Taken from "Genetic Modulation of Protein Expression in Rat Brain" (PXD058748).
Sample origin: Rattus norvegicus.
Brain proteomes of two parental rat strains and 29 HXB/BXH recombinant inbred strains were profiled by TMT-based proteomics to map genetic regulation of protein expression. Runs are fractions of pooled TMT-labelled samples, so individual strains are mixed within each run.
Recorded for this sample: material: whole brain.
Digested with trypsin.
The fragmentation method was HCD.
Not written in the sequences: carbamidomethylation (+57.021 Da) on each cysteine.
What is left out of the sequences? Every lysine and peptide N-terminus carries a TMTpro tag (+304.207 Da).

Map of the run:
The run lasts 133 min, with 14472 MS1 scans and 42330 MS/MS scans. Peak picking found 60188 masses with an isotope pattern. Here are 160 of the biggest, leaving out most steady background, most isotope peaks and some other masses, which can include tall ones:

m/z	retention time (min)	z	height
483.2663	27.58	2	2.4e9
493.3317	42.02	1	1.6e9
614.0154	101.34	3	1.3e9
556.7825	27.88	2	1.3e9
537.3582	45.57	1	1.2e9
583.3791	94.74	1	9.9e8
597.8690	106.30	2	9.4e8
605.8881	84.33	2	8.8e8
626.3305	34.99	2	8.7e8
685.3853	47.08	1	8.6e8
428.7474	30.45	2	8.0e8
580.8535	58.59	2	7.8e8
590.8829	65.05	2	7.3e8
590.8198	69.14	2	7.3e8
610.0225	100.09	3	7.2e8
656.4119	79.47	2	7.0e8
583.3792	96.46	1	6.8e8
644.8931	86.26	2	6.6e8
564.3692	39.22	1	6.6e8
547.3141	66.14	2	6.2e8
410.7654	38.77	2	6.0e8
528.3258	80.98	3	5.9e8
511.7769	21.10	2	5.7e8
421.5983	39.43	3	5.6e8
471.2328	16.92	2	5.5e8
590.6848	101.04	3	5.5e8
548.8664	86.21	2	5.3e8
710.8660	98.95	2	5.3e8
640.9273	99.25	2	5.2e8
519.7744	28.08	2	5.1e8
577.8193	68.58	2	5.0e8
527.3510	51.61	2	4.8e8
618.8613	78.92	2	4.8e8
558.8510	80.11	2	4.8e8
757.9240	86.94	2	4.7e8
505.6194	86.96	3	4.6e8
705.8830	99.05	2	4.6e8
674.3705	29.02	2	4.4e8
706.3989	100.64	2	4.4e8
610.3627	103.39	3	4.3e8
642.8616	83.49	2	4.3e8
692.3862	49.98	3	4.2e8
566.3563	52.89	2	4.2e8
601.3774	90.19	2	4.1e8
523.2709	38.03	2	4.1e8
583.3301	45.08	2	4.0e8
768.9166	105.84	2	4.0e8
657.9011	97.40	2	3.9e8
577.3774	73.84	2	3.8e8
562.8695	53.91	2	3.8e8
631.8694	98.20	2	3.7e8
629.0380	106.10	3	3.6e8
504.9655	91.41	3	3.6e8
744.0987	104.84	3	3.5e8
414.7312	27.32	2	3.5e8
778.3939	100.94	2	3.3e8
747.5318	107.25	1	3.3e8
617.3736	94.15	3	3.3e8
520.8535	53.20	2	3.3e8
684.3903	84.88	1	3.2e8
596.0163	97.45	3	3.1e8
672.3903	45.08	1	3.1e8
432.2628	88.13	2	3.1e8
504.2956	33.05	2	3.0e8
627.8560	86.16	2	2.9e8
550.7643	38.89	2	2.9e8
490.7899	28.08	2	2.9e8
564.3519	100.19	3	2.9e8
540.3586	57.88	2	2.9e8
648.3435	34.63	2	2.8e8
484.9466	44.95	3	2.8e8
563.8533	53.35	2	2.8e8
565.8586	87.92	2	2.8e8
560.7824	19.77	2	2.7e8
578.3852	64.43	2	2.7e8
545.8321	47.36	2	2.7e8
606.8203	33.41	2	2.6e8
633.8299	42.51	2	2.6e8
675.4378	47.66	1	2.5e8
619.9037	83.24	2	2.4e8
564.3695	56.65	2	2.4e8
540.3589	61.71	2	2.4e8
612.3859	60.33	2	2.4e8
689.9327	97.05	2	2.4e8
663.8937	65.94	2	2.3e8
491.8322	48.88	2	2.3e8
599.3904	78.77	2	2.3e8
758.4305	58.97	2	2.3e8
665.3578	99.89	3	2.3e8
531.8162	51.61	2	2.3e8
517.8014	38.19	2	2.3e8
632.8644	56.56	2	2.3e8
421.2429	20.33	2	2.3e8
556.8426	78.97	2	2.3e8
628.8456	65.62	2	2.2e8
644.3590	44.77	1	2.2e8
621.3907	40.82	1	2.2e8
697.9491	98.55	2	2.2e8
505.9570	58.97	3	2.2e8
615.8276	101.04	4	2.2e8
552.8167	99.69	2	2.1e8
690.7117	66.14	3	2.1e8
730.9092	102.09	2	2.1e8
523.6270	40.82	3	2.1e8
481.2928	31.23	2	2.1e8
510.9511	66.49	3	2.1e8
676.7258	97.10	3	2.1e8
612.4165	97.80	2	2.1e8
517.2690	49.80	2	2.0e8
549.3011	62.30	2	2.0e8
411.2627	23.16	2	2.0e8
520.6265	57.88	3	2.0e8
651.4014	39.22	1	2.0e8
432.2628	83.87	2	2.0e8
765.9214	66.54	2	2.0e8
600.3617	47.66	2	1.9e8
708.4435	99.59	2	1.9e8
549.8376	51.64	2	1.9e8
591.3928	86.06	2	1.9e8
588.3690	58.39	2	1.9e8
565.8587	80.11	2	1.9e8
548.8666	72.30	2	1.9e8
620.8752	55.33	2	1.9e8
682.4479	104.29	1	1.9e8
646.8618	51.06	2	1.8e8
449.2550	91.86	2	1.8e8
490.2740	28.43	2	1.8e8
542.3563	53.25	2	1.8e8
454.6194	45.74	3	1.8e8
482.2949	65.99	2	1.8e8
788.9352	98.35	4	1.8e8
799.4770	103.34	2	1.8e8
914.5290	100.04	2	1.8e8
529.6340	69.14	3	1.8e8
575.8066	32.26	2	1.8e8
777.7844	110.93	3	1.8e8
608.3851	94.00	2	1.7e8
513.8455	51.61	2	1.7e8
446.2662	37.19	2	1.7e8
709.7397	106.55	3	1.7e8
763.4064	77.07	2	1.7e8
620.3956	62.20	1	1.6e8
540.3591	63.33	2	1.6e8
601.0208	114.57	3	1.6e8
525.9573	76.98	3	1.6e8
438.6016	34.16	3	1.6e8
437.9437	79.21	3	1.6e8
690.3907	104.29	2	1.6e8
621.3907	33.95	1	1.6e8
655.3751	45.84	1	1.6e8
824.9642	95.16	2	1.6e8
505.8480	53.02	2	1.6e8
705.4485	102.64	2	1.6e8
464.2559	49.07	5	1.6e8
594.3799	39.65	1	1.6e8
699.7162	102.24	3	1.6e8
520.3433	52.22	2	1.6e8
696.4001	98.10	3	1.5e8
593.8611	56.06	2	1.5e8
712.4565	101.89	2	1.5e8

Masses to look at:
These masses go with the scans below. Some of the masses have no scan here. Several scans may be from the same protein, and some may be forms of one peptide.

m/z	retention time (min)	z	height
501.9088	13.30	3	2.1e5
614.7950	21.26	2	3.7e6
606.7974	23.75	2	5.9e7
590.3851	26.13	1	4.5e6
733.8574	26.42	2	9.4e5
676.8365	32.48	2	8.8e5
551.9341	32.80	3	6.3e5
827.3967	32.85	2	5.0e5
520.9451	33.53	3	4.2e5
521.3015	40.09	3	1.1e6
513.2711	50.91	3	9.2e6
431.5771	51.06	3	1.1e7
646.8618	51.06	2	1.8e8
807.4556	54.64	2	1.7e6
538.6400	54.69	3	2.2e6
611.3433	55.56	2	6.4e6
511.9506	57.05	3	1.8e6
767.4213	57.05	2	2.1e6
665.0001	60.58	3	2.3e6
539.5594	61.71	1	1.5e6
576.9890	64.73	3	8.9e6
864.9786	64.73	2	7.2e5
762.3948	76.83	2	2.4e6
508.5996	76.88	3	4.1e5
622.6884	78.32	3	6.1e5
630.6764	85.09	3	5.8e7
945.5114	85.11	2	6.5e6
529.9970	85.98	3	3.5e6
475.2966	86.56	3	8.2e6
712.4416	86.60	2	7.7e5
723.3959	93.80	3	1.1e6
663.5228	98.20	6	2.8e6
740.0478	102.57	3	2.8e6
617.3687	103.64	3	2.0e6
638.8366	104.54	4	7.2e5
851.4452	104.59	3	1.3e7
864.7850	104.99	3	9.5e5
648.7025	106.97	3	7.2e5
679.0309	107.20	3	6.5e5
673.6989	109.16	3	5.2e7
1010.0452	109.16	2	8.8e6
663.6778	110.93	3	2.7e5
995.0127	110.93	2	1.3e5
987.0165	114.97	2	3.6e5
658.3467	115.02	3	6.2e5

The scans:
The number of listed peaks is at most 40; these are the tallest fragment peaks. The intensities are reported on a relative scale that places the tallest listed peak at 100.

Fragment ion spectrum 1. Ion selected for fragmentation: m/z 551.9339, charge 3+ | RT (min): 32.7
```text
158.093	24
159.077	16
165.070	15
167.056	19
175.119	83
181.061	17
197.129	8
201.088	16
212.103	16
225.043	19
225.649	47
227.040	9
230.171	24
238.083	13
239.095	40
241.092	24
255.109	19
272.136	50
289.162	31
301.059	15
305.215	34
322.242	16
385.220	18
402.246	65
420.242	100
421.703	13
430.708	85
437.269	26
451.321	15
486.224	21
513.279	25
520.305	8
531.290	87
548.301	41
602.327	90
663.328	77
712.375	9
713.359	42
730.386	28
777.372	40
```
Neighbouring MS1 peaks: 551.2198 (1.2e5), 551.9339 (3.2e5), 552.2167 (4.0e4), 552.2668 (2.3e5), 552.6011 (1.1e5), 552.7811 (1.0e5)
Peak annotations:
175.119  y1 +R
289.162  y2 +N
402.246  y3 +L
531.290  y4 +E
602.327  y5 +A
730.386  y6 +Q
420.242  b1 +D
548.301  b2 +Q
663.328  b3 +D
777.372  b4 +N
158.093  y1-NH3
272.136  y2-NH3
385.220  y3-NH3
513.279  y4-H2O
712.375  y6-H2O
713.359  y6-NH3
520.305  a2
201.088  int(AE)
305.215  whole tag
Match: DQDNM[+15.9949]QAELNR
Estimated confidence: firm
Other possibilities: n/a

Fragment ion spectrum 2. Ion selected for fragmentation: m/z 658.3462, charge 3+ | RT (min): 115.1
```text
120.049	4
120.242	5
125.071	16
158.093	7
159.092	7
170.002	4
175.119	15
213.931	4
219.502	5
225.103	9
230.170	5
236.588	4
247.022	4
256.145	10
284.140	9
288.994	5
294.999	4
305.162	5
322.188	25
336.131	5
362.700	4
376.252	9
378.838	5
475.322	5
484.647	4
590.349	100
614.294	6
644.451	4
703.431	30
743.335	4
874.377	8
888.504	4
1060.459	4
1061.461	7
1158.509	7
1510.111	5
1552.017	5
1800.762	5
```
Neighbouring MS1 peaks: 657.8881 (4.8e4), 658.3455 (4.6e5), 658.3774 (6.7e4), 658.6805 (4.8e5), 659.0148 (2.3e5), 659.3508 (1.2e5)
Peak annotations:
175.119  y1 +R
322.188  y2 +F
614.294  y4 +YE
743.335  y5 +E
874.377  y6 +M
1060.459  y7 +W
376.252  b1 +A
475.322  b2 +V
590.349  b3 +D
703.431  b4 +L
158.093  y1-NH3
305.162  y2-NH3
256.145  int(PW-CO)
284.140  int(PW)
159.092  imm. W
Match: AVDLIPWMEYEFR
Estimated confidence: firm
Other possibilities: n/a

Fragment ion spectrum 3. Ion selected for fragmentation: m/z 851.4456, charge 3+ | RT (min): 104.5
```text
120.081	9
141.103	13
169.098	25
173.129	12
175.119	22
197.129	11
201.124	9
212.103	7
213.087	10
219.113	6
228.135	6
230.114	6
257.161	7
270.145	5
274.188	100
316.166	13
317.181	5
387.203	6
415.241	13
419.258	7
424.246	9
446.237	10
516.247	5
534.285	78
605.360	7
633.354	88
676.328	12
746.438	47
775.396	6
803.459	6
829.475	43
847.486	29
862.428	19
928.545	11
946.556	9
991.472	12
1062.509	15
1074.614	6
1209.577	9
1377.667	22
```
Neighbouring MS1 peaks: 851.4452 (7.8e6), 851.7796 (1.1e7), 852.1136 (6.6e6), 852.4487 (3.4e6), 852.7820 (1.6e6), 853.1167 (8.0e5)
Peak annotations:
175.119  y1 +R
274.188  y2 +V
446.237  y4 +GD
676.328  y6 +TE
775.396  y7 +V
862.428  y8 +S
991.472  y9 +E
1062.509  y10 +A
1209.577  y11 +F
1377.667  y13 +PA
419.258  b1 +N
534.285  b2 +D
633.354  b3 +V
746.438  b4 +I
847.486  b5 +T
946.556  b6 +V
1074.614  b7 +Q
257.161  y2-NH3
829.475  b5-H2O
928.545  b6-H2O
605.360  a3
141.103  int(PA-CO)
169.098  int(PA)
173.129  int(TV-CO)
201.124  int(TV)
212.103  int(QT-H2O)
219.113  int(AF)
228.135  int(VQ)
230.114  int(QT)
270.145  int(TPA)
316.166  int(PAF)
387.203  int(PAFA)
516.247  int(PAFAE)
120.081  imm. F
Match: NDVITVQTPAFAESVTEGDVR
Estimated confidence: firm
Other possibilities: n/a

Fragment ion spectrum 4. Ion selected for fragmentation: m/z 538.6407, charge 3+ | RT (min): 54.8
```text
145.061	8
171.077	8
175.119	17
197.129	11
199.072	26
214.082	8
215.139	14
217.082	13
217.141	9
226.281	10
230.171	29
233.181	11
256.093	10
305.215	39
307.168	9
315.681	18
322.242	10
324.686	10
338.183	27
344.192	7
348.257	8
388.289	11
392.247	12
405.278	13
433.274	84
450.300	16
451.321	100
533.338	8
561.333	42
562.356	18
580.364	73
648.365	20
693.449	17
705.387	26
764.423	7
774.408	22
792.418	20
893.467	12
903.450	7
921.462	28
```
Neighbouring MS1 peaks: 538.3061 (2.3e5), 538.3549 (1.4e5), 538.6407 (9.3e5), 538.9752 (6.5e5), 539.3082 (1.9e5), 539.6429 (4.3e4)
Peak annotations:
451.321  y1 +K
580.364  y2 +E
693.449  y3 +L
433.274  b1 +Q
561.333  b2 +Q
648.365  b3 +S
705.387  b4 +G
792.418  b5 +S
921.462  b6 +E
562.356  y2-H2O
774.408  b5-H2O
903.450  b6-H2O
405.278  a1
533.338  a2
764.423  a5
893.467  a6
145.061  int(SG)
199.072  int(SE-H2O)
217.082  int(SE)
305.215  whole tag
Match: QQSGSELEK
Estimated confidence: firm
Other possibilities: n/a

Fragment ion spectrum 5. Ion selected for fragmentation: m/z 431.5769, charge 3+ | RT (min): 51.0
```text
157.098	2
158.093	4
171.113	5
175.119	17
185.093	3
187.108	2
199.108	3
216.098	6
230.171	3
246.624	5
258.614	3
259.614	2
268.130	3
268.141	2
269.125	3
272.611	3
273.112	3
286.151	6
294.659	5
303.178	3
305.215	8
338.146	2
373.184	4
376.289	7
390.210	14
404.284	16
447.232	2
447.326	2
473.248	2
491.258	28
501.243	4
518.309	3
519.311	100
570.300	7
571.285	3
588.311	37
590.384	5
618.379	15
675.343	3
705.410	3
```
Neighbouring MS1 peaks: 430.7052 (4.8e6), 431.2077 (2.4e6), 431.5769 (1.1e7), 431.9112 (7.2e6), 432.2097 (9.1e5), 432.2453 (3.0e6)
Peak annotations:
175.119  y1 +R
303.178  y2 +Q
390.210  y3 +S
491.258  y4 +T
588.311  y5 +P
294.659  y5++
675.343  y6 +S
404.284  b1 +V
519.311  b2 +D
618.379  b3 +V
705.410  b4 +S
158.093  y1-NH3
286.151  y2-NH3
373.184  y3-NH3
473.248  y4-H2O
570.300  y5-H2O
571.285  y5-NH3
376.289  a1
590.384  a3
157.098  int(SP-CO)
171.113  int(PT-CO)
185.093  int(SP)
187.108  int(VS)
199.108  int(PT)
216.098  int(SQ)
305.215  whole tag
Match: VDVSPTSQR
Estimated confidence: firm
Other possibilities: n/a

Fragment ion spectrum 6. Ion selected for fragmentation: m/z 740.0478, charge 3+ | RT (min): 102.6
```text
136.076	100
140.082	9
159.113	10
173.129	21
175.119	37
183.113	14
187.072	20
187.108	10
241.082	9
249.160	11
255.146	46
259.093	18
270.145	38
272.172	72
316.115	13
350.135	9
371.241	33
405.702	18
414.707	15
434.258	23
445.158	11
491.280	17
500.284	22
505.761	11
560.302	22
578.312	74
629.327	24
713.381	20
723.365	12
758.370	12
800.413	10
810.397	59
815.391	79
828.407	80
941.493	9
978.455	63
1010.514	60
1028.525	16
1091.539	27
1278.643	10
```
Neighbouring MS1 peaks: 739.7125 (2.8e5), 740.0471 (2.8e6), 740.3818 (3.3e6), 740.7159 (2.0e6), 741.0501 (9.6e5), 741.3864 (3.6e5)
Peak annotations:
175.119  y1 +R
272.172  y2 +P
371.241  y3 +V
500.284  y4 +E
629.327  y5 +E
758.370  y6 +E
815.391  y7 +G
978.455  y8 +Y
1091.539  y9 +L
434.258  b1 +E
491.280  b2 +G
578.312  b3 +S
828.407  b5 +YS
941.493  b6 +I
1028.525  b7 +S
255.146  y2-NH3
560.302  b3-H2O
723.365  b4-H2O
810.397  b5-H2O
1010.514  b7-H2O
800.413  a5
159.113  int(SV-CO)
187.072  int(GE)
187.108  int(SV)
241.082  int(EE-H2O)
259.093  int(EE)
316.115  int(GEE)
350.135  int(YGE)
445.158  int(GEEE)
136.076  imm. Y
Match: EGSYSISVLYGEEEVPR
Estimated confidence: firm
Other possibilities: n/a

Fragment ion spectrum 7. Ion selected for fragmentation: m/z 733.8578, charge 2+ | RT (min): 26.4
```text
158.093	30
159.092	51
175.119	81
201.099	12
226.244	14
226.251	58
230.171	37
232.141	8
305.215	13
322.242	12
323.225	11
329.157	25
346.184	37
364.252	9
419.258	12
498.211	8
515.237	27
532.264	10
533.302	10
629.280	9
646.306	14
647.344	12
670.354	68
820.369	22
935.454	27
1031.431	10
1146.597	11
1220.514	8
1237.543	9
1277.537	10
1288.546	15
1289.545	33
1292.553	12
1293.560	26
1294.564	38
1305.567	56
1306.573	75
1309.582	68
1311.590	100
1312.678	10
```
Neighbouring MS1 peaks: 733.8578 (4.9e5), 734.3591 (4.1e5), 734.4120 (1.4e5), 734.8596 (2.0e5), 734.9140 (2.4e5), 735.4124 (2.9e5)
Peak annotations:
175.119  y1 +R
232.141  y2 +G
346.184  y4 +GG
532.264  y5 +W
646.306  y6 +N
820.369  y8 +SS
419.258  b1 +N
533.302  b2 +N
647.344  b3 +N
935.454  b6 +SSN
158.093  y1-NH3
329.157  y4-NH3
515.237  y5-NH3
629.280  y6-NH3
1031.431  y10-NH3
159.092  imm. W
305.215  whole tag
Match: NNNSSNWGGGR
Estimated confidence: firm
Other possibilities: n/a

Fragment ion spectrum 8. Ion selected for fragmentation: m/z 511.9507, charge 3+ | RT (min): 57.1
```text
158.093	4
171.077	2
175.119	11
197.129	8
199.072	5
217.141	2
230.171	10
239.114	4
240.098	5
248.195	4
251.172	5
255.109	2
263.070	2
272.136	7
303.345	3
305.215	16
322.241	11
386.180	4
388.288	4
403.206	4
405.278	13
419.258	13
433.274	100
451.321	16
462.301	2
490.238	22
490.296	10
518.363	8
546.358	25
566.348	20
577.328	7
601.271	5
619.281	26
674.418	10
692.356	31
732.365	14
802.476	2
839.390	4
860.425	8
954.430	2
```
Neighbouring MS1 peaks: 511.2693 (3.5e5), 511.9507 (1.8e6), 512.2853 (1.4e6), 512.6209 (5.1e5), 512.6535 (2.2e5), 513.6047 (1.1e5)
Peak annotations:
175.119  y1 +R
403.206  y3 +NN
490.238  y4 +S
619.281  y5 +E
732.365  y6 +L
860.425  y7 +Q
433.274  b1 +Q
546.358  b2 +I
674.418  b3 +Q
802.476  b4 +Q
158.093  y1-NH3
272.136  y2-NH3
386.180  y3-NH3
601.271  y5-H2O
405.278  a1
518.363  a2
305.215  whole tag
Match: QIQQLESNNR
Estimated confidence: firm
Other possibilities: n/a

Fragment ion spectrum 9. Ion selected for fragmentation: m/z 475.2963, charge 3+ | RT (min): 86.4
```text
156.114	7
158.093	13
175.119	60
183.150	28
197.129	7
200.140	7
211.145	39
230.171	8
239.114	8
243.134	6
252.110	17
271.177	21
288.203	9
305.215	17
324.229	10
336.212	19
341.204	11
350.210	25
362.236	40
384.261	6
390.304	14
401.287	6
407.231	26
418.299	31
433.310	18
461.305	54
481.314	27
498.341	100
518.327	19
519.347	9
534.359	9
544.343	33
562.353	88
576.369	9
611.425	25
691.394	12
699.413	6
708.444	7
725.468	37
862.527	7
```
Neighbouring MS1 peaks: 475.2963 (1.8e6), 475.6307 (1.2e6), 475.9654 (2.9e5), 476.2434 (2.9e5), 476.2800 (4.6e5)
Peak annotations:
175.119  y1 +R
288.203  y2 +L
401.287  y3 +L
498.341  y4 +P
611.425  y5 +I
725.468  y6 +N
862.527  y7 +H
362.236  b1 +G
461.305  b2 +V
562.353  b3 +T
699.413  b4 +H
350.210  b4++
407.231  b5++ +N
158.093  y1-NH3
271.177  y2-NH3
384.261  y3-NH3
481.314  y4-NH3
708.444  y6-NH3
544.343  b3-H2O
341.204  b4-H2O++
433.310  a2
534.359  a3
183.150  int(IP-CO)
211.145  int(IP)
239.114  int(TH)
252.110  int(HN)
324.229  int(IPL)
305.215  whole tag
Match: GVTHNIPLLR
Estimated confidence: firm
Other possibilities: n/a

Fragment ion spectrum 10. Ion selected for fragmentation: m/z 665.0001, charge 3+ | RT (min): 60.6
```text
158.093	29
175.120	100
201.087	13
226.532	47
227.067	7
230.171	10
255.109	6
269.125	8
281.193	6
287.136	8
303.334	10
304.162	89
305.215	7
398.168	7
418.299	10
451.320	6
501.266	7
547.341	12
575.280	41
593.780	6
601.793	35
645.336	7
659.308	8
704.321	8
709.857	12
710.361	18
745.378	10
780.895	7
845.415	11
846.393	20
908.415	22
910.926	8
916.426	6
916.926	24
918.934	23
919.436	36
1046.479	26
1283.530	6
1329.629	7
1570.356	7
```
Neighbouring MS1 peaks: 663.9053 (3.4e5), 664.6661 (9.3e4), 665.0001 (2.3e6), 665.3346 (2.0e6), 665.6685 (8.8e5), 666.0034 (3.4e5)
Peak annotations:
175.120  y1 +R
304.162  y2 +E
575.280  y5 +AAE
704.321  y6 +E
846.393  y8 +AA
1046.479  y10 +AE
601.793  y11++ +R
659.308  y12++ +D
418.299  b1 +L
547.341  b2 +E
645.336  b9++
709.857  b10++ +E
745.378  b11++ +A
780.895  b12++ +A
845.415  b13++ +E
158.093  y1-NH3
287.136  y2-NH3
501.266  b6-NH3++
201.087  int(AE)
305.215  whole tag
710.361  b10++ isotope
Match: LEEDRAEAAEAAEER
Estimated confidence: firm
Other possibilities: n/a

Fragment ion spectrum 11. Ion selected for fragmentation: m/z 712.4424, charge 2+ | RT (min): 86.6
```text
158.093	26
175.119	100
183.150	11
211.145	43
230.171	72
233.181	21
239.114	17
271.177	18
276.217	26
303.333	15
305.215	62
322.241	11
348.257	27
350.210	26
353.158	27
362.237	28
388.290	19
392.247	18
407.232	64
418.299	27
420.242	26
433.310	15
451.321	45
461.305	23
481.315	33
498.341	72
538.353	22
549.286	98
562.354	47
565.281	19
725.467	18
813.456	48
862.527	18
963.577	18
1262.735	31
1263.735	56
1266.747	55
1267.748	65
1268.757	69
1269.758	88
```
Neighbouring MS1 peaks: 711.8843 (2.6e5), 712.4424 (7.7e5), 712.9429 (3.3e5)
Same neutral mass as scan 9, in a different charge state and at about the same time. Shared peaks include scan 9's b1, b2, b3, b5++, y1, y4, y6 and y7.
Peak annotations:
175.119  y1 +R
498.341  y4 +PLL
725.467  y6 +NI
862.527  y7 +H
963.577  y8 +T
362.237  b1 +G
461.305  b2 +V
562.354  b3 +T
813.456  b5 +HN
407.232  b5++
158.093  y1-NH3
271.177  y2-NH3
481.315  y4-NH3
433.310  a2
353.158  int(THN)
305.215  whole tag
Match: GVTHNIPLLR
Estimated confidence: firm
Other possibilities: n/a

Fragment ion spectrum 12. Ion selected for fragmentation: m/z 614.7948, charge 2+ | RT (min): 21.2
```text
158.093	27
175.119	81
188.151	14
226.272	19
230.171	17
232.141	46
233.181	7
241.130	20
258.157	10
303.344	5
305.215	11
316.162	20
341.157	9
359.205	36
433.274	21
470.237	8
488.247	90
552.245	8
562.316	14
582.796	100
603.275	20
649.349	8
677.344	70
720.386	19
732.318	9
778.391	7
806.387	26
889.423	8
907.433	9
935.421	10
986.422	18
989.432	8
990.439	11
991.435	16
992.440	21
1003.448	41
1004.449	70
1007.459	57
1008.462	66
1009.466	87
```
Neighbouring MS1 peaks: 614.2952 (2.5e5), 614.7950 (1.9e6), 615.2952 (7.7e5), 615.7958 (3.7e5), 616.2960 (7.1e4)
Peak annotations:
175.119  y1 +R
552.245  y4 +ETM[+15.9949]
433.274  b1 +Q
562.316  b2 +E
677.344  b3 +D
806.387  b4 +E
907.433  b5 +T
158.093  y1-NH3
258.157  y2-CH4SO
359.205  y3-CH4SO
488.247  y4-CH4SO
603.275  y5-CH4SO
732.318  y6-CH4SO
889.423  b5-H2O
649.349  a3
778.391  a4
582.796  p-CH4SO++
305.215  whole tag
Match: QEDETM[+15.9949]R
Estimated confidence: firm
Other possibilities: n/a

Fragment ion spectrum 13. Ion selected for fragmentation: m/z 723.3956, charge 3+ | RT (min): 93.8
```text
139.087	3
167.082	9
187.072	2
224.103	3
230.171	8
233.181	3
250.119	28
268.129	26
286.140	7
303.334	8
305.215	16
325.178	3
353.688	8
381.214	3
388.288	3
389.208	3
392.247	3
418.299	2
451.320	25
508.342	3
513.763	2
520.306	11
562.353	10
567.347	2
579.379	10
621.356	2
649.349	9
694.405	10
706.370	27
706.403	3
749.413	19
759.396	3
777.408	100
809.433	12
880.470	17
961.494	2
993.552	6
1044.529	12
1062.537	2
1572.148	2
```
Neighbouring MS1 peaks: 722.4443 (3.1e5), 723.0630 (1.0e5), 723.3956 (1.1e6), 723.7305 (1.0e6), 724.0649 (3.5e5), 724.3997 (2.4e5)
Peak annotations:
451.320  y1 +K
579.379  y2 +Q
694.405  y3 +D
809.433  y4 +D
880.470  y5 +A
993.552  y6 +L
392.247  b1 +S
520.306  b2 +Q
649.349  b3 +E
706.370  b4 +G
777.408  b5 +A
961.494  b7 +PS
1062.537  b8 +T
562.353  y2-NH3
759.396  b5-H2O
1044.529  b8-H2O
621.356  a3
749.413  a5
187.072  int(EG)
268.129  int(PST-H2O)
286.140  int(PST)
305.215  whole tag
Match: SQEGAPSTLLADDQK
Estimated confidence: firm
Other possibilities: n/a

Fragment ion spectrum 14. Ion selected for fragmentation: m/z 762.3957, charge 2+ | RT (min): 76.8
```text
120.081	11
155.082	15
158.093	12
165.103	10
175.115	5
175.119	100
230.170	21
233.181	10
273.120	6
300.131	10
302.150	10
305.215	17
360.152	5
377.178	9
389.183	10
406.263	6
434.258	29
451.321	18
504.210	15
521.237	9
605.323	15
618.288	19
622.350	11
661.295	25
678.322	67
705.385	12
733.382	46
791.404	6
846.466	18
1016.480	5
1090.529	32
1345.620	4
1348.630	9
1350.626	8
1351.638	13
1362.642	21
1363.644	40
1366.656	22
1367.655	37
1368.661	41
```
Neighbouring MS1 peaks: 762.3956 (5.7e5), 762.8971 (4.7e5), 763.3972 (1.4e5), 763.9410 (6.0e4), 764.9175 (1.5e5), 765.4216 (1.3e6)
Peak annotations:
175.119  y1 +R
377.178  y3 +SD
678.322  y6 +PGF
791.404  y7 +I
1090.529  y10 +GNQ
434.258  b1 +E
605.323  b3 +GN
733.382  b4 +Q
846.466  b5 +I
158.093  y1-NH3
273.120  y2-NH3
360.152  y3-NH3
661.295  y6-NH3
1016.480  y9-NH3
406.263  a1
705.385  a4
155.082  int(PG)
300.131  int(GNQ)
302.150  int(PGF)
389.183  int(PGFS)
504.210  int(PGFSD)
120.081  imm. F
305.215  whole tag
Match: EGNQIPGFSDR
Estimated confidence: firm
Other possibilities: n/a

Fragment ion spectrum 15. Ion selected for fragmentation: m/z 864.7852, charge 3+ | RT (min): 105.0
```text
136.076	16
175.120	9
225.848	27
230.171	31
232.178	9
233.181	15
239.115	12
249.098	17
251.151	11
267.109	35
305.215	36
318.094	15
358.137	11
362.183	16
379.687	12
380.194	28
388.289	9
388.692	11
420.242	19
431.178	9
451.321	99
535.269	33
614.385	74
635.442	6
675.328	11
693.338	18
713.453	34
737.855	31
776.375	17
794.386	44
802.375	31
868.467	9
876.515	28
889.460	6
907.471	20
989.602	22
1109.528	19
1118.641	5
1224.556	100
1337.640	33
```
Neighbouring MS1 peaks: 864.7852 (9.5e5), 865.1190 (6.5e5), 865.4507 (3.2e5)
Peak annotations:
451.321  y1 +K
614.385  y2 +Y
713.453  y3 +V
876.515  y4 +Y
989.602  y5 +L
1118.641  y6 +E
420.242  b1 +D
535.269  b2 +D
693.338  b4 +GT
794.386  b5 +T
907.471  b6 +L
1109.528  b8 +SD
1224.556  b9 +D
1337.640  b10 +I
737.855  b11++ +H
802.375  b12++ +E
675.328  b4-H2O
776.375  b5-H2O
889.460  b6-H2O
239.115  int(HE-CO)
249.098  int(HE-H2O)
251.151  int(IH)
267.109  int(HE)
318.094  int(SDD)
362.183  int(IHE-H2O)
380.194  int(IHE)
431.178  int(LSDD)
136.076  imm. Y
305.215  whole tag
Match: DDGTTLSDDIHELYVYK
Estimated confidence: firm
Other possibilities: n/a

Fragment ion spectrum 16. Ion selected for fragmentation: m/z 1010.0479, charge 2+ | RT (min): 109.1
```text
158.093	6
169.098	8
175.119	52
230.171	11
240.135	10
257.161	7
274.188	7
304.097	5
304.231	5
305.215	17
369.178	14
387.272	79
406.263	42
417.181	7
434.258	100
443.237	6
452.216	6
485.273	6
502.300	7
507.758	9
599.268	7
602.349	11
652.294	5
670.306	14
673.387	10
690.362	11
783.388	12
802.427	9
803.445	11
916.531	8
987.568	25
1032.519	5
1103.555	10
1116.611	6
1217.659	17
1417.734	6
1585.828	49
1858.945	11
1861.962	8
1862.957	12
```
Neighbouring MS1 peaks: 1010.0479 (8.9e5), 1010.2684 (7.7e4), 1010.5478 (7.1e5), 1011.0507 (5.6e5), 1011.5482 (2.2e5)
Peak annotations:
175.119  y1 +R
274.188  y2 +V
387.272  y3 +L
502.300  y4 +D
690.362  y6 +GM
803.445  y7 +L
916.531  y8 +L
987.568  y9 +A
1116.611  y10 +E
1217.659  y11 +T
1417.734  y13 +AE
1585.828  y15 +PA
434.258  b1 +E
602.349  b3 +PA
673.387  b4 +A
802.427  b5 +E
1032.519  b7 +TE
1103.555  b8 +A
158.093  y1-NH3
257.161  y2-NH3
485.273  y4-NH3
406.263  a1
169.098  int(PA)
240.135  int(PAA)
304.097  int(GMD)
369.178  int(PAAE)
417.181  int(LGMD)
599.268  int(PAAETE)
305.215  whole tag
Match: EPAAETEALLGMDLVR
Estimated confidence: firm
Other possibilities: n/a

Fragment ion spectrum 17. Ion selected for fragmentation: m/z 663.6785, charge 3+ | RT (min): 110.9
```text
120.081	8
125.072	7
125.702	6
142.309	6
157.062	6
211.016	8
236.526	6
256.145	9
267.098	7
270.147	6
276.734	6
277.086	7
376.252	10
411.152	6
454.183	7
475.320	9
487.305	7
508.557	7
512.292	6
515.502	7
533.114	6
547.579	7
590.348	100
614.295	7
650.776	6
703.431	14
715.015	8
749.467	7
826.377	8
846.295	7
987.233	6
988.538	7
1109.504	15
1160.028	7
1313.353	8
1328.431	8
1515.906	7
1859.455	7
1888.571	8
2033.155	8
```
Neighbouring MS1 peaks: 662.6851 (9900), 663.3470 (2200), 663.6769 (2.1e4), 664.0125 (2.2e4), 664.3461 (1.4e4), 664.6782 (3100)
Relative to scan 2, this peptide measures about 16.00 Da heavier. Recurring here: that scan's b1, b2, b3, b4 and y4.
Peak annotations:
614.295  y4
376.252  b1 +A
475.320  b2 +V
590.348  b3 +D
703.431  b4 +L
826.377  y6-CH4SO
1109.504  y8-CH4SO
120.081  imm. F
Match: AVDLIPWM[+15.9949]EYEFR
Estimated confidence: good
Other possibilities: n/a

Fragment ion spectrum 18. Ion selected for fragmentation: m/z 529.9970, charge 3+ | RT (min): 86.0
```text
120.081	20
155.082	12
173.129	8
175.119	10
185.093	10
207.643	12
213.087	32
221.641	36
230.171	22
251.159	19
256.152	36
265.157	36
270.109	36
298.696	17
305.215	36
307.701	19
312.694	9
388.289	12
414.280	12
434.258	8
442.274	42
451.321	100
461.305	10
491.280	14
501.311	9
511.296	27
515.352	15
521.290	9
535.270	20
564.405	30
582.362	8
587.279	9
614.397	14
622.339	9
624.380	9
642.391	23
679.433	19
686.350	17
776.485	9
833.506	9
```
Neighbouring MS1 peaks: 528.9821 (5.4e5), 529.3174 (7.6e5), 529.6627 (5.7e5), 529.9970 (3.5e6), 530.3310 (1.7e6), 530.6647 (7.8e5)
Peak annotations:
451.321  y1 +K
564.405  y2 +I
679.433  y3 +D
776.485  y4 +P
833.506  y5 +G
442.274  b1 +H
221.641  b1++
265.157  b2++ +S
642.391  b3 +L
511.296  b2-H2O
256.152  b2-H2O++
624.380  b3-H2O
312.694  b3-H2O++
414.280  a1
501.311  a2
614.397  a3
155.082  int(GP)
185.093  int(PD-CO)
213.087  int(PD)
270.109  int(GPD)
305.215  whole tag
Match: HSLIGPDIK
Estimated confidence: firm
Other possibilities: n/a

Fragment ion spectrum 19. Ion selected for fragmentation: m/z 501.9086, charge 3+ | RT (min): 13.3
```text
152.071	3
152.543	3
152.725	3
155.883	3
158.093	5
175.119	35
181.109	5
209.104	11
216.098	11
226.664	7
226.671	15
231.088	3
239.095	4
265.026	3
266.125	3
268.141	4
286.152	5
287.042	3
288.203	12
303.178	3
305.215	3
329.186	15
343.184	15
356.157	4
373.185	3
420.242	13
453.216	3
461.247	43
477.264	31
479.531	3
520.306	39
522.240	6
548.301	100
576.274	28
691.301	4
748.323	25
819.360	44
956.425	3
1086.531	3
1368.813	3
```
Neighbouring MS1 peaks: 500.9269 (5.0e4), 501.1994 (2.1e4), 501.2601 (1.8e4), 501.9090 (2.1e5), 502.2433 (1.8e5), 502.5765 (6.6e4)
Peak annotations:
175.119  y1 +R
303.178  y2 +Q
461.247  y4 +AS
576.274  y5 +D
691.301  y6 +D
748.323  y7 +G
819.360  y8 +A
956.425  y9 +H
420.242  b1 +D
477.264  b2 +G
548.301  b3 +A
343.184  b4++ +H
522.240  b8++
158.093  y1-NH3
286.152  y2-NH3
373.185  y3-NH3
520.306  a3
181.109  int(AH-CO)
209.104  int(AH)
216.098  int(SQ)
266.125  int(GAH)
305.215  whole tag
Match: DGAHAGDDASQR
Estimated confidence: firm
Other possibilities: n/a

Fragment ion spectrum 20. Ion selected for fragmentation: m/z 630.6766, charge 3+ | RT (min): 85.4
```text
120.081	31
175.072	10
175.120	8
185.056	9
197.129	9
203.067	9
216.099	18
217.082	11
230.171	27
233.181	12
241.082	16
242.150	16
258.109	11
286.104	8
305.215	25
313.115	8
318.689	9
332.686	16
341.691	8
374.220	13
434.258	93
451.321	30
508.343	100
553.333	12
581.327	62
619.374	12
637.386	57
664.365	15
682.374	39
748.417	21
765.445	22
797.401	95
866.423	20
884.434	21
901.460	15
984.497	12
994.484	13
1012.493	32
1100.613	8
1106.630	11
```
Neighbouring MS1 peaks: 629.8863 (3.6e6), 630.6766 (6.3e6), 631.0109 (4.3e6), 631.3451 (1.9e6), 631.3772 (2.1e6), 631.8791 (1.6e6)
Peak annotations:
451.321  y1 +K
508.343  y2 +G
637.386  y3 +E
765.445  y4 +Q
434.258  b1 +E
581.327  b2 +F
682.374  b3 +T
797.401  b4 +D
884.434  b5 +S
1012.493  b6 +Q
619.374  y3-H2O
748.417  y4-NH3
374.220  y4-H2O++
664.365  b3-H2O
866.423  b5-H2O
994.484  b6-H2O
553.333  a2
984.497  a6
175.072  int(DS-CO)
185.056  int(DS-H2O)
203.067  int(DS)
216.099  int(SQ)
217.082  int(TD)
242.150  int(QL)
258.109  int(QE)
120.081  imm. F
305.215  whole tag
Match: EFTDSQLQEGK
Estimated confidence: firm
Other possibilities: n/a

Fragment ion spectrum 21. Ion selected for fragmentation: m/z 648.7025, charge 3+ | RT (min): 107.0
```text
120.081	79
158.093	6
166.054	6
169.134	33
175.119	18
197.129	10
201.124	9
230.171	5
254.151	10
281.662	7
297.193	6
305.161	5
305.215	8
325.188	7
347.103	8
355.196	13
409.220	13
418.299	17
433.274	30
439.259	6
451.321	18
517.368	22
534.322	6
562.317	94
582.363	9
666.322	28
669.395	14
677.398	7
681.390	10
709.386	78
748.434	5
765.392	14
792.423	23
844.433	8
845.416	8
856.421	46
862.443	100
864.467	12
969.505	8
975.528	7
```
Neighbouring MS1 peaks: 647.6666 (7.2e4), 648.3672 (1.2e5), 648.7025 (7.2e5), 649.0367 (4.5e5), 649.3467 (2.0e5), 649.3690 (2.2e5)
Peak annotations:
451.321  y1 +K
582.363  y2 +M
669.395  y3 +S
418.299  b1 +L
517.368  b2 +V
677.398  b3 +C
748.434  b4 +A
305.215  whole tag
Match: LVCADIADISMK
Estimated confidence: good
Other possibilities: n/a

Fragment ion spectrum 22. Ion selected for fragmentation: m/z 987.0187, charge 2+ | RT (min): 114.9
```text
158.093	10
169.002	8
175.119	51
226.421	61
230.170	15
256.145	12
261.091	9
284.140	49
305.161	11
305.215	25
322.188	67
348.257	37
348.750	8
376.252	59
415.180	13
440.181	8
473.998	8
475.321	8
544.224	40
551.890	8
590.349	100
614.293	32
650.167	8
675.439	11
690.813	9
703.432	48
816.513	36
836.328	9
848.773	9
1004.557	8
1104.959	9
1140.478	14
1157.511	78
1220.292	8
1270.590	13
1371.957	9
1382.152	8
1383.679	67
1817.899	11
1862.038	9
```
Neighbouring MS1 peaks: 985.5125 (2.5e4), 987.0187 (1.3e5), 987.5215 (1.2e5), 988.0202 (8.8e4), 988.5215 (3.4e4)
Same neutral mass as scan 2, at another charge and at about the same time. Recurring here: scan 2's b1, b2, b3, b4, y1, y2 and y4.
Peak annotations:
175.119  y1 +R
322.188  y2 +F
614.293  y4 +YE
1157.511  y8
1270.590  y9 +I
1383.679  y10 +L
376.252  b1 +A
475.321  b2 +V
590.349  b3 +D
703.432  b4 +L
816.513  b5 +I
158.093  y1-NH3
305.161  y2-NH3
1140.478  y8-NH3
348.257  a1
675.439  a4
256.145  int(PW-CO)
261.091  int(ME)
284.140  int(PW)
415.180  int(PWM)
440.181  int(YEF)
544.224  int(PWME)
836.328  int(PWMEYE)
305.215  whole tag
Match: AVDLIPWMEYEFR
Estimated confidence: firm
Other possibilities: n/a

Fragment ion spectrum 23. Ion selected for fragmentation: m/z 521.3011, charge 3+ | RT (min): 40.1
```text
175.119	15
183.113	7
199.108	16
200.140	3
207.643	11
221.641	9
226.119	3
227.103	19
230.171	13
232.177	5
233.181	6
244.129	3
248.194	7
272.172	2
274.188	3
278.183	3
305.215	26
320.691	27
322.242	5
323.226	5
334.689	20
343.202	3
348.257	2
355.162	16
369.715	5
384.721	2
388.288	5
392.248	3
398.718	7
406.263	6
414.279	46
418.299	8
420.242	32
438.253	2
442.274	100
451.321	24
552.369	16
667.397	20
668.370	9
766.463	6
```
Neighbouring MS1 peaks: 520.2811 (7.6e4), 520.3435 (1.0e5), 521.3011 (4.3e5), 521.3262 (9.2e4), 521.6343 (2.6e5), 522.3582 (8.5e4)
Peak annotations:
451.321  y1 +K
552.369  y2 +T
667.397  y3 +D
766.463  y4 +V
442.274  b1 +H
221.641  b1++
668.370  b3 +PE
334.689  b3++
398.718  b4++ +Q
414.279  a1
199.108  int(PE-CO)
227.103  int(PE)
355.162  int(PEQ)
305.215  whole tag
Match: HPEQVDTK
Estimated confidence: firm
Other possibilities: n/a

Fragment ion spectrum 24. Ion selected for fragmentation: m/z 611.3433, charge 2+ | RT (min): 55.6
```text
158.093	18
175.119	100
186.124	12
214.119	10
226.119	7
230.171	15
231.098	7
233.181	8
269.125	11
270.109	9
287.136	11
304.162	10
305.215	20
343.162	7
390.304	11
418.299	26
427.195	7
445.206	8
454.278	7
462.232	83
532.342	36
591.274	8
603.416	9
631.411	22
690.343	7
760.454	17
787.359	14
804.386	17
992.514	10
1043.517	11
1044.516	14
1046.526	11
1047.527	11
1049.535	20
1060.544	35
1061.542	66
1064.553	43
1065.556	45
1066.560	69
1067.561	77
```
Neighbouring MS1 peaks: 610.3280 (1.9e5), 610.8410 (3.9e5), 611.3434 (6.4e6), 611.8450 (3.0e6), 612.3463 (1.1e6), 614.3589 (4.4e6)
Peak annotations:
175.119  y1 +R
304.162  y2 +E
462.232  y4 +GT
591.274  y5 +E
690.343  y6 +V
804.386  y7 +N
418.299  b1 +L
532.342  b2 +N
631.411  b3 +V
760.454  b4 +E
158.093  y1-NH3
287.136  y2-NH3
445.206  y4-NH3
787.359  y7-NH3
390.304  a1
603.416  a3
186.124  int(NV-CO)
214.119  int(NV)
231.098  int(TE)
343.162  int(NVE)
305.215  whole tag
Match: LNVEGTER
Estimated confidence: firm
Other possibilities: n/a

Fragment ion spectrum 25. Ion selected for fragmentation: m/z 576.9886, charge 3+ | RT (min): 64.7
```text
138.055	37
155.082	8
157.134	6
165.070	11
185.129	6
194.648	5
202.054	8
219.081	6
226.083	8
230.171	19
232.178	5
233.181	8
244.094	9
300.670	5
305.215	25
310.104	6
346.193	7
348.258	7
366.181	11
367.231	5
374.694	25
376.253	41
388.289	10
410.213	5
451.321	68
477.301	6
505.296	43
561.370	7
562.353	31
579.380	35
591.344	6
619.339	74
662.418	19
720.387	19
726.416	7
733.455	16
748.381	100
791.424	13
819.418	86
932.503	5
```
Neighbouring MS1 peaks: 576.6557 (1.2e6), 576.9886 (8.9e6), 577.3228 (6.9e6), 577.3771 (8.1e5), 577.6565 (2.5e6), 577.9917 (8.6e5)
Peak annotations:
451.321  y1 +K
579.380  y2 +Q
726.416  y3 +M[+15.9949]
376.253  b1 +A
505.296  b2 +E
619.339  b3 +N
748.381  b4 +E
819.418  b5 +A
932.503  b6 +L
561.370  y2-H2O
562.353  y2-NH3
662.418  y3-CH4SO
733.455  y4-CH4SO
348.258  a1
477.301  a2
591.344  a3
720.387  a4
791.424  a5
157.134  int(AL-CO)
185.129  int(AL)
219.081  int(AM[+15.9949])
226.083  int(EN-H2O)
244.094  int(EN)
305.215  whole tag
Match: AENEALAM[+15.9949]QK
Estimated confidence: firm
Other possibilities: n/a

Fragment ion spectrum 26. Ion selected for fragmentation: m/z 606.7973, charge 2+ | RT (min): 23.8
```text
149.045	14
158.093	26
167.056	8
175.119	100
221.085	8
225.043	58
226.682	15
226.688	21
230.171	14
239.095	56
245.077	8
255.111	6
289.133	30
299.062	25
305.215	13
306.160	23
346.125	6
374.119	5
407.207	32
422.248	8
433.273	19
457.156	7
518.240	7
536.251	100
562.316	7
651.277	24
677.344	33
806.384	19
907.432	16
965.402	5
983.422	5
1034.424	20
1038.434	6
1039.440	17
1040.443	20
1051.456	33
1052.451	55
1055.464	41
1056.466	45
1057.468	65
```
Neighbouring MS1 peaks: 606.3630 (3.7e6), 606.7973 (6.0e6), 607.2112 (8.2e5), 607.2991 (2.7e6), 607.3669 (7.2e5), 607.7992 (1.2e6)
Relative to scan 12, this peptide measures about 16.00 Da lighter. The peaks in common include scan 12's b1, b2, b3, b4, b5 and y1. Shifted by that mass: scan 12's y4 to 536.251.
Peak annotations:
175.119  y1 +R
306.160  y2 +M
407.207  y3 +T
536.251  y4 +E
651.277  y5 +D
433.273  b1 +Q
562.316  b2 +E
677.344  b3 +D
806.384  b4 +E
907.432  b5 +T
158.093  y1-NH3
289.133  y2-NH3
518.240  y4-H2O
245.077  int(ED)
346.125  int(DET)
374.119  int(EDE)
305.215  whole tag
Match: QEDETMR
Estimated confidence: firm
Other possibilities: n/a

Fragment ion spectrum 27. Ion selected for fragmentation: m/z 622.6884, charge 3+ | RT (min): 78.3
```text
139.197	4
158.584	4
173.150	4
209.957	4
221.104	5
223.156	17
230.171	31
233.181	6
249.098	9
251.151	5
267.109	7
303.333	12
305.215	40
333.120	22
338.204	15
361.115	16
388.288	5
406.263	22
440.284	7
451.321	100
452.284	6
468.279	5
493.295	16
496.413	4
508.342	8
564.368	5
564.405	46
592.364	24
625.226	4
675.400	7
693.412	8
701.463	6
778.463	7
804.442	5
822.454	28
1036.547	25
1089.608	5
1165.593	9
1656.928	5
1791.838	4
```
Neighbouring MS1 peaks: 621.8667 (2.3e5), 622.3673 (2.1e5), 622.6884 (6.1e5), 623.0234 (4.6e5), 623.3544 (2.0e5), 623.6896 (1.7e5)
Peak annotations:
451.321  y1 +K
564.405  y2 +I
701.463  y3 +H
406.263  b1 +T
493.295  b2 +S
592.364  b3 +V
693.412  b4 +T
822.454  b5 +E
1036.547  b7 +VD
1165.593  b8 +E
675.400  b4-H2O
804.442  b5-H2O
564.368  a3
223.156  int(HI-CO)
249.098  int(EH-H2O)
251.151  int(HI)
267.109  int(EH)
305.215  whole tag
Match: TSVTEVDEHIK
Estimated confidence: firm
Other possibilities: n/a

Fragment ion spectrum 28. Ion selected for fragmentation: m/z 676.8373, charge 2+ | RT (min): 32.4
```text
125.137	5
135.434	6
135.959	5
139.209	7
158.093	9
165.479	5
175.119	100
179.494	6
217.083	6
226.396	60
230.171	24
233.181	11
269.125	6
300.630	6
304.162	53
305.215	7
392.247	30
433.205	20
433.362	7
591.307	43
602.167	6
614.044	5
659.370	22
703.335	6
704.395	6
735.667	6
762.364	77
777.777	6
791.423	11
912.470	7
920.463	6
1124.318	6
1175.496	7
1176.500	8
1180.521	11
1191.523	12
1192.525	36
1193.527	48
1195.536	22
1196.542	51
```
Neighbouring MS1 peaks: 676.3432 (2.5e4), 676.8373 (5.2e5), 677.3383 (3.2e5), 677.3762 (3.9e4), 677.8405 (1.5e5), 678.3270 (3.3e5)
Peak annotations:
175.119  y1 +R
304.162  y2 +E
433.205  y3 +E
762.364  y6 +LSE
591.307  b4
704.395  b5 +L
791.423  b6 +S
920.463  b7 +E
158.093  y1-NH3
217.083  int(SE)
305.215  whole tag
Match: GGGDLSEEER
Estimated confidence: firm
Other possibilities: n/a

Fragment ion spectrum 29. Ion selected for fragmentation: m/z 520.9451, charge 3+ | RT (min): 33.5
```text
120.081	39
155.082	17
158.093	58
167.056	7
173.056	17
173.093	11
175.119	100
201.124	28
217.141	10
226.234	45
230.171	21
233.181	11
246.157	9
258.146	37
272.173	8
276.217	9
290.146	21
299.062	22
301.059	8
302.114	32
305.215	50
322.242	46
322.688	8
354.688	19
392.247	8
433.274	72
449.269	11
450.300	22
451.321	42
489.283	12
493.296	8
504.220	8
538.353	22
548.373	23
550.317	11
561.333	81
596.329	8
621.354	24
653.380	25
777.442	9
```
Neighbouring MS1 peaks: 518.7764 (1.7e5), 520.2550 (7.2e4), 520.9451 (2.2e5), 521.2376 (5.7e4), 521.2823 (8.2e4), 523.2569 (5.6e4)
Peak annotations:
451.321  y1 +K
538.353  y2 +S
653.380  y3 +D
433.274  b1 +Q
561.333  b2 +Q
305.215  whole tag
Match: QQM[+15.9949]AEDSK
Estimated confidence: firm
Other possibilities: n/a

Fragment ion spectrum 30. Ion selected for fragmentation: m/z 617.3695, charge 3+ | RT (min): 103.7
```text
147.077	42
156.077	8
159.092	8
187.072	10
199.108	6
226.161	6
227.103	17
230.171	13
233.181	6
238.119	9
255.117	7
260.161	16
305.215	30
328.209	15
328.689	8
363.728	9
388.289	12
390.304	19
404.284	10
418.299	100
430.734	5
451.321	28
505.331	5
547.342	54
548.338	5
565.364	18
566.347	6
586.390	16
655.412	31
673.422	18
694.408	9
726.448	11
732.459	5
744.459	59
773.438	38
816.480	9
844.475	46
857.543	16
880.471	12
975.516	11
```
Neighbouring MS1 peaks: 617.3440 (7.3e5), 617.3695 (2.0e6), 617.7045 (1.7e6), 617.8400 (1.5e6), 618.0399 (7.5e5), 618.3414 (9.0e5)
Peak annotations:
451.321  y1 +K
226.161  y1++
565.364  y2 +N
694.408  y3 +E
880.471  y5 +GE
418.299  b1 +L
586.390  b3 +PA
673.422  b4 +S
744.459  b5 +A
857.543  b6 +L
548.338  y2-NH3
655.412  b4-H2O
726.448  b5-H2O
390.304  a1
187.072  int(GE)
305.215  whole tag
Match: LPASALLGEENK
Estimated confidence: firm
Other possibilities: n/a

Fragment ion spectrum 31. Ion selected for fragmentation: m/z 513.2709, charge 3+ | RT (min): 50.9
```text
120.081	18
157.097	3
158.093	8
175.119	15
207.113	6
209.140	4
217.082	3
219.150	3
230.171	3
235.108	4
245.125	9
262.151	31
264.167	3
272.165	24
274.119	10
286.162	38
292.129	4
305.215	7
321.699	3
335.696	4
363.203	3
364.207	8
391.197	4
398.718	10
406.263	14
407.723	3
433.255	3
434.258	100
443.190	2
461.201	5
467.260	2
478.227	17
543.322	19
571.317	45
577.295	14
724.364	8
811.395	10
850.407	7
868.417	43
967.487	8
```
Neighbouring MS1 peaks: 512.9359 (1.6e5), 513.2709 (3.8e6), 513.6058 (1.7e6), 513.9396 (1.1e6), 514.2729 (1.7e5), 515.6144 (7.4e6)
Peak annotations:
175.119  y1 +R
262.151  y2 +S
391.197  y3 +E
478.227  y4 +S
577.295  y5 +V
724.364  y6 +F
811.395  y7 +S
868.417  y8 +G
967.487  y9 +V
434.258  b1 +E
571.317  b2 +H
286.162  b2++
335.696  b3++ +V
364.207  b4++ +G
407.723  b5++ +S
158.093  y1-NH3
245.125  y2-NH3
461.201  y4-NH3
850.407  y8-H2O
398.718  b5-H2O++
406.263  a1
543.322  a2
157.097  int(VG)
207.113  int(SF-CO)
217.082  int(SE)
235.108  int(SF)
274.119  int(GSF-H2O)
292.129  int(GSF)
120.081  imm. F
305.215  whole tag
Match: EHVGSFVSESR
Estimated confidence: firm
Other possibilities: n/a

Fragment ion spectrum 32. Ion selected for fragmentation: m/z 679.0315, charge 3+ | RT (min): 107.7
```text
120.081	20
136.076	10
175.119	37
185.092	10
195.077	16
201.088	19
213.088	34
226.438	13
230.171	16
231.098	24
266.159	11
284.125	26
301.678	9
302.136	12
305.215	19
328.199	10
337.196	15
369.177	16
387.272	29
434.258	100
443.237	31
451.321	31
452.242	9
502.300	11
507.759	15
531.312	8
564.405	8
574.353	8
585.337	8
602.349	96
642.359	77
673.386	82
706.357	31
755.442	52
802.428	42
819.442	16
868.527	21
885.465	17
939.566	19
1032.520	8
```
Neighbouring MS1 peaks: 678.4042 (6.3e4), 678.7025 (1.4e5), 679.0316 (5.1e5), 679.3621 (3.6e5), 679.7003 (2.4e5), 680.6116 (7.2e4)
Compared with scan 16, the neutral mass is about 15.99 Da heavier. Shared peaks include that scan's b1, b3, b4, b5, b7, y1, y3 and y4. Shifted by that mass: scan 16's y6 to 706.357, y7 to 819.442.
Peak annotations:
175.119  y1 +R
387.272  y3 +LV
502.300  y4 +D
706.357  y6 +GM[+15.9949]
819.442  y7 +L
434.258  b1 +E
531.312  b2 +P
602.349  b3 +A
673.386  b4 +A
802.428  b5 +E
1032.520  b7 +TE
585.337  y5-CH4SO
642.359  y6-CH4SO
755.442  y7-CH4SO
868.527  y8-CH4SO
939.566  y9-CH4SO
885.465  b6-H2O
574.353  a3
201.088  int(AE)
213.088  int(ET-H2O)
231.098  int(ET)
284.125  int(AET-H2O)
302.136  int(AET)
369.177  int(PAAE)
305.215  whole tag
Match: EPAAETEALLGM[+15.9949]DLVR
Estimated confidence: firm
Other possibilities: n/a

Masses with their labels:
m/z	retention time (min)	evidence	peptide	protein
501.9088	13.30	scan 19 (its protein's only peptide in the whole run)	DGAHAGDDASQR	Growth hormone-regulated TBC protein 1 (Q6TXE7) (rests on one peptide)
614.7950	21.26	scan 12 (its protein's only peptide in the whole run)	QEDETM[+15.9949]R	Actin-related protein 2/3 complex subunit 3 (A6J198) (rests on one peptide)
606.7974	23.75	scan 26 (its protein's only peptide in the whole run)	QEDETMR	Actin-related protein 2/3 complex subunit 3 (A6J198) (rests on one peptide)
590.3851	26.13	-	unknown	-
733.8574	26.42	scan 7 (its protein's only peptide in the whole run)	NNNSSNWGGGR	Tnrc6b (rests on one peptide)
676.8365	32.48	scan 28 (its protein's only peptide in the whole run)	GGGDLSEEER	Zmynd10 (rests on one peptide)
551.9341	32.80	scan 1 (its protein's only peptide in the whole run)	DQDNM[+15.9949]QAELNR	Kif5b (rests on one peptide)
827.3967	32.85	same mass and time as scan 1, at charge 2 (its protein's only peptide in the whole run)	DQDNM[+15.9949]QAELNR	Kif5b (rests on one peptide)
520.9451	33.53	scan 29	QQM[+15.9949]AEDSK	Fnbp1
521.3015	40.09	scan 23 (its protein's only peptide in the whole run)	HPEQVDTK	Mib2 (rests on one peptide)
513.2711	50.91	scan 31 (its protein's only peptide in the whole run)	EHVGSFVSESR	Abcb8 (rests on one peptide)
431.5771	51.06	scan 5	VDVSPTSQR	Aco2
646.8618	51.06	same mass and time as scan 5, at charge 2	VDVSPTSQR	Aco2
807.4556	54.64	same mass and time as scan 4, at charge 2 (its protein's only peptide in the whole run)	QQSGSELEK	Epidermal growth factor receptor kinase substrate 8-like protein 2 (A6HXU8) (rests on one peptide)
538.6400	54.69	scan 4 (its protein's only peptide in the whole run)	QQSGSELEK	Epidermal growth factor receptor kinase substrate 8-like protein 2 (A6HXU8) (rests on one peptide)
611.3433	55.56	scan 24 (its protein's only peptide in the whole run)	LNVEGTER	Adam11 (rests on one peptide)
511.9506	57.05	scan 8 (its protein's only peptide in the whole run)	QIQQLESNNR	Rock2 (rests on one peptide)
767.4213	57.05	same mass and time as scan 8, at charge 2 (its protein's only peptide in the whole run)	QIQQLESNNR	Rock2 (rests on one peptide)
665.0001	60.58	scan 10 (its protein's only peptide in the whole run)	LEEDRAEAAEAAEER	Tsc1 (rests on one peptide)
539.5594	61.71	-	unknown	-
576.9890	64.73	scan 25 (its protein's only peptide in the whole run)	AENEALAM[+15.9949]QK	Bcap31 (rests on one peptide)
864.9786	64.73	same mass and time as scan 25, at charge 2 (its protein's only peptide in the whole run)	AENEALAM[+15.9949]QK	Bcap31 (rests on one peptide)
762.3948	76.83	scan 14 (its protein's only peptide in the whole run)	EGNQIPGFSDR	Rabl3 (rests on one peptide)
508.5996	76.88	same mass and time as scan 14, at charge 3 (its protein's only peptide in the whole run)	EGNQIPGFSDR	Rabl3 (rests on one peptide)
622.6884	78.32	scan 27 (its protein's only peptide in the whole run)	TSVTEVDEHIK	Unc13c (rests on one peptide)
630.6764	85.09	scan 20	EFTDSQLQEGK	Tagln
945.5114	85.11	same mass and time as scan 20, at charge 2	EFTDSQLQEGK	Tagln
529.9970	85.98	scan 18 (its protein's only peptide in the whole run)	HSLIGPDIK	Mpdz (rests on one peptide)
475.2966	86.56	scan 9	GVTHNIPLLR	Pcca
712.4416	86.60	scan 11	GVTHNIPLLR	Pcca
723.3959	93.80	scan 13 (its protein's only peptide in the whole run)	SQEGAPSTLLADDQK	Ttbk1 (rests on one peptide)
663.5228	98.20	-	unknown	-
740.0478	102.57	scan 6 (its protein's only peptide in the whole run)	EGSYSISVLYGEEEVPR	Flna (rests on one peptide)
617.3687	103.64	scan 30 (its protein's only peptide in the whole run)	LPASALLGEENK	Acadl (rests on one peptide)
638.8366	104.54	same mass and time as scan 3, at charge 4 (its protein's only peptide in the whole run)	NDVITVQTPAFAESVTEGDVR	Dlst (rests on one peptide)
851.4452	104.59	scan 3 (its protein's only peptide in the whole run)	NDVITVQTPAFAESVTEGDVR	Dlst (rests on one peptide)
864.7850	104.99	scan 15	DDGTTLSDDIHELYVYK	Dock3
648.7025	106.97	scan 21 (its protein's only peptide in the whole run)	LVCADIADISMK	Rnmt (rests on one peptide)
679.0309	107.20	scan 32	EPAAETEALLGM[+15.9949]DLVR	Scrn1
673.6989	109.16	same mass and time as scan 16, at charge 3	EPAAETEALLGMDLVR	Scrn1
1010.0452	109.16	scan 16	EPAAETEALLGMDLVR	Scrn1
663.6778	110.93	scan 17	AVDLIPWM[+15.9949]EYEFR	Cntn1
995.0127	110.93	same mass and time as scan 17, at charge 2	AVDLIPWM[+15.9949]EYEFR	Cntn1
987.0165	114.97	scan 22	AVDLIPWMEYEFR	Cntn1
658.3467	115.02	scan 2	AVDLIPWMEYEFR	Cntn1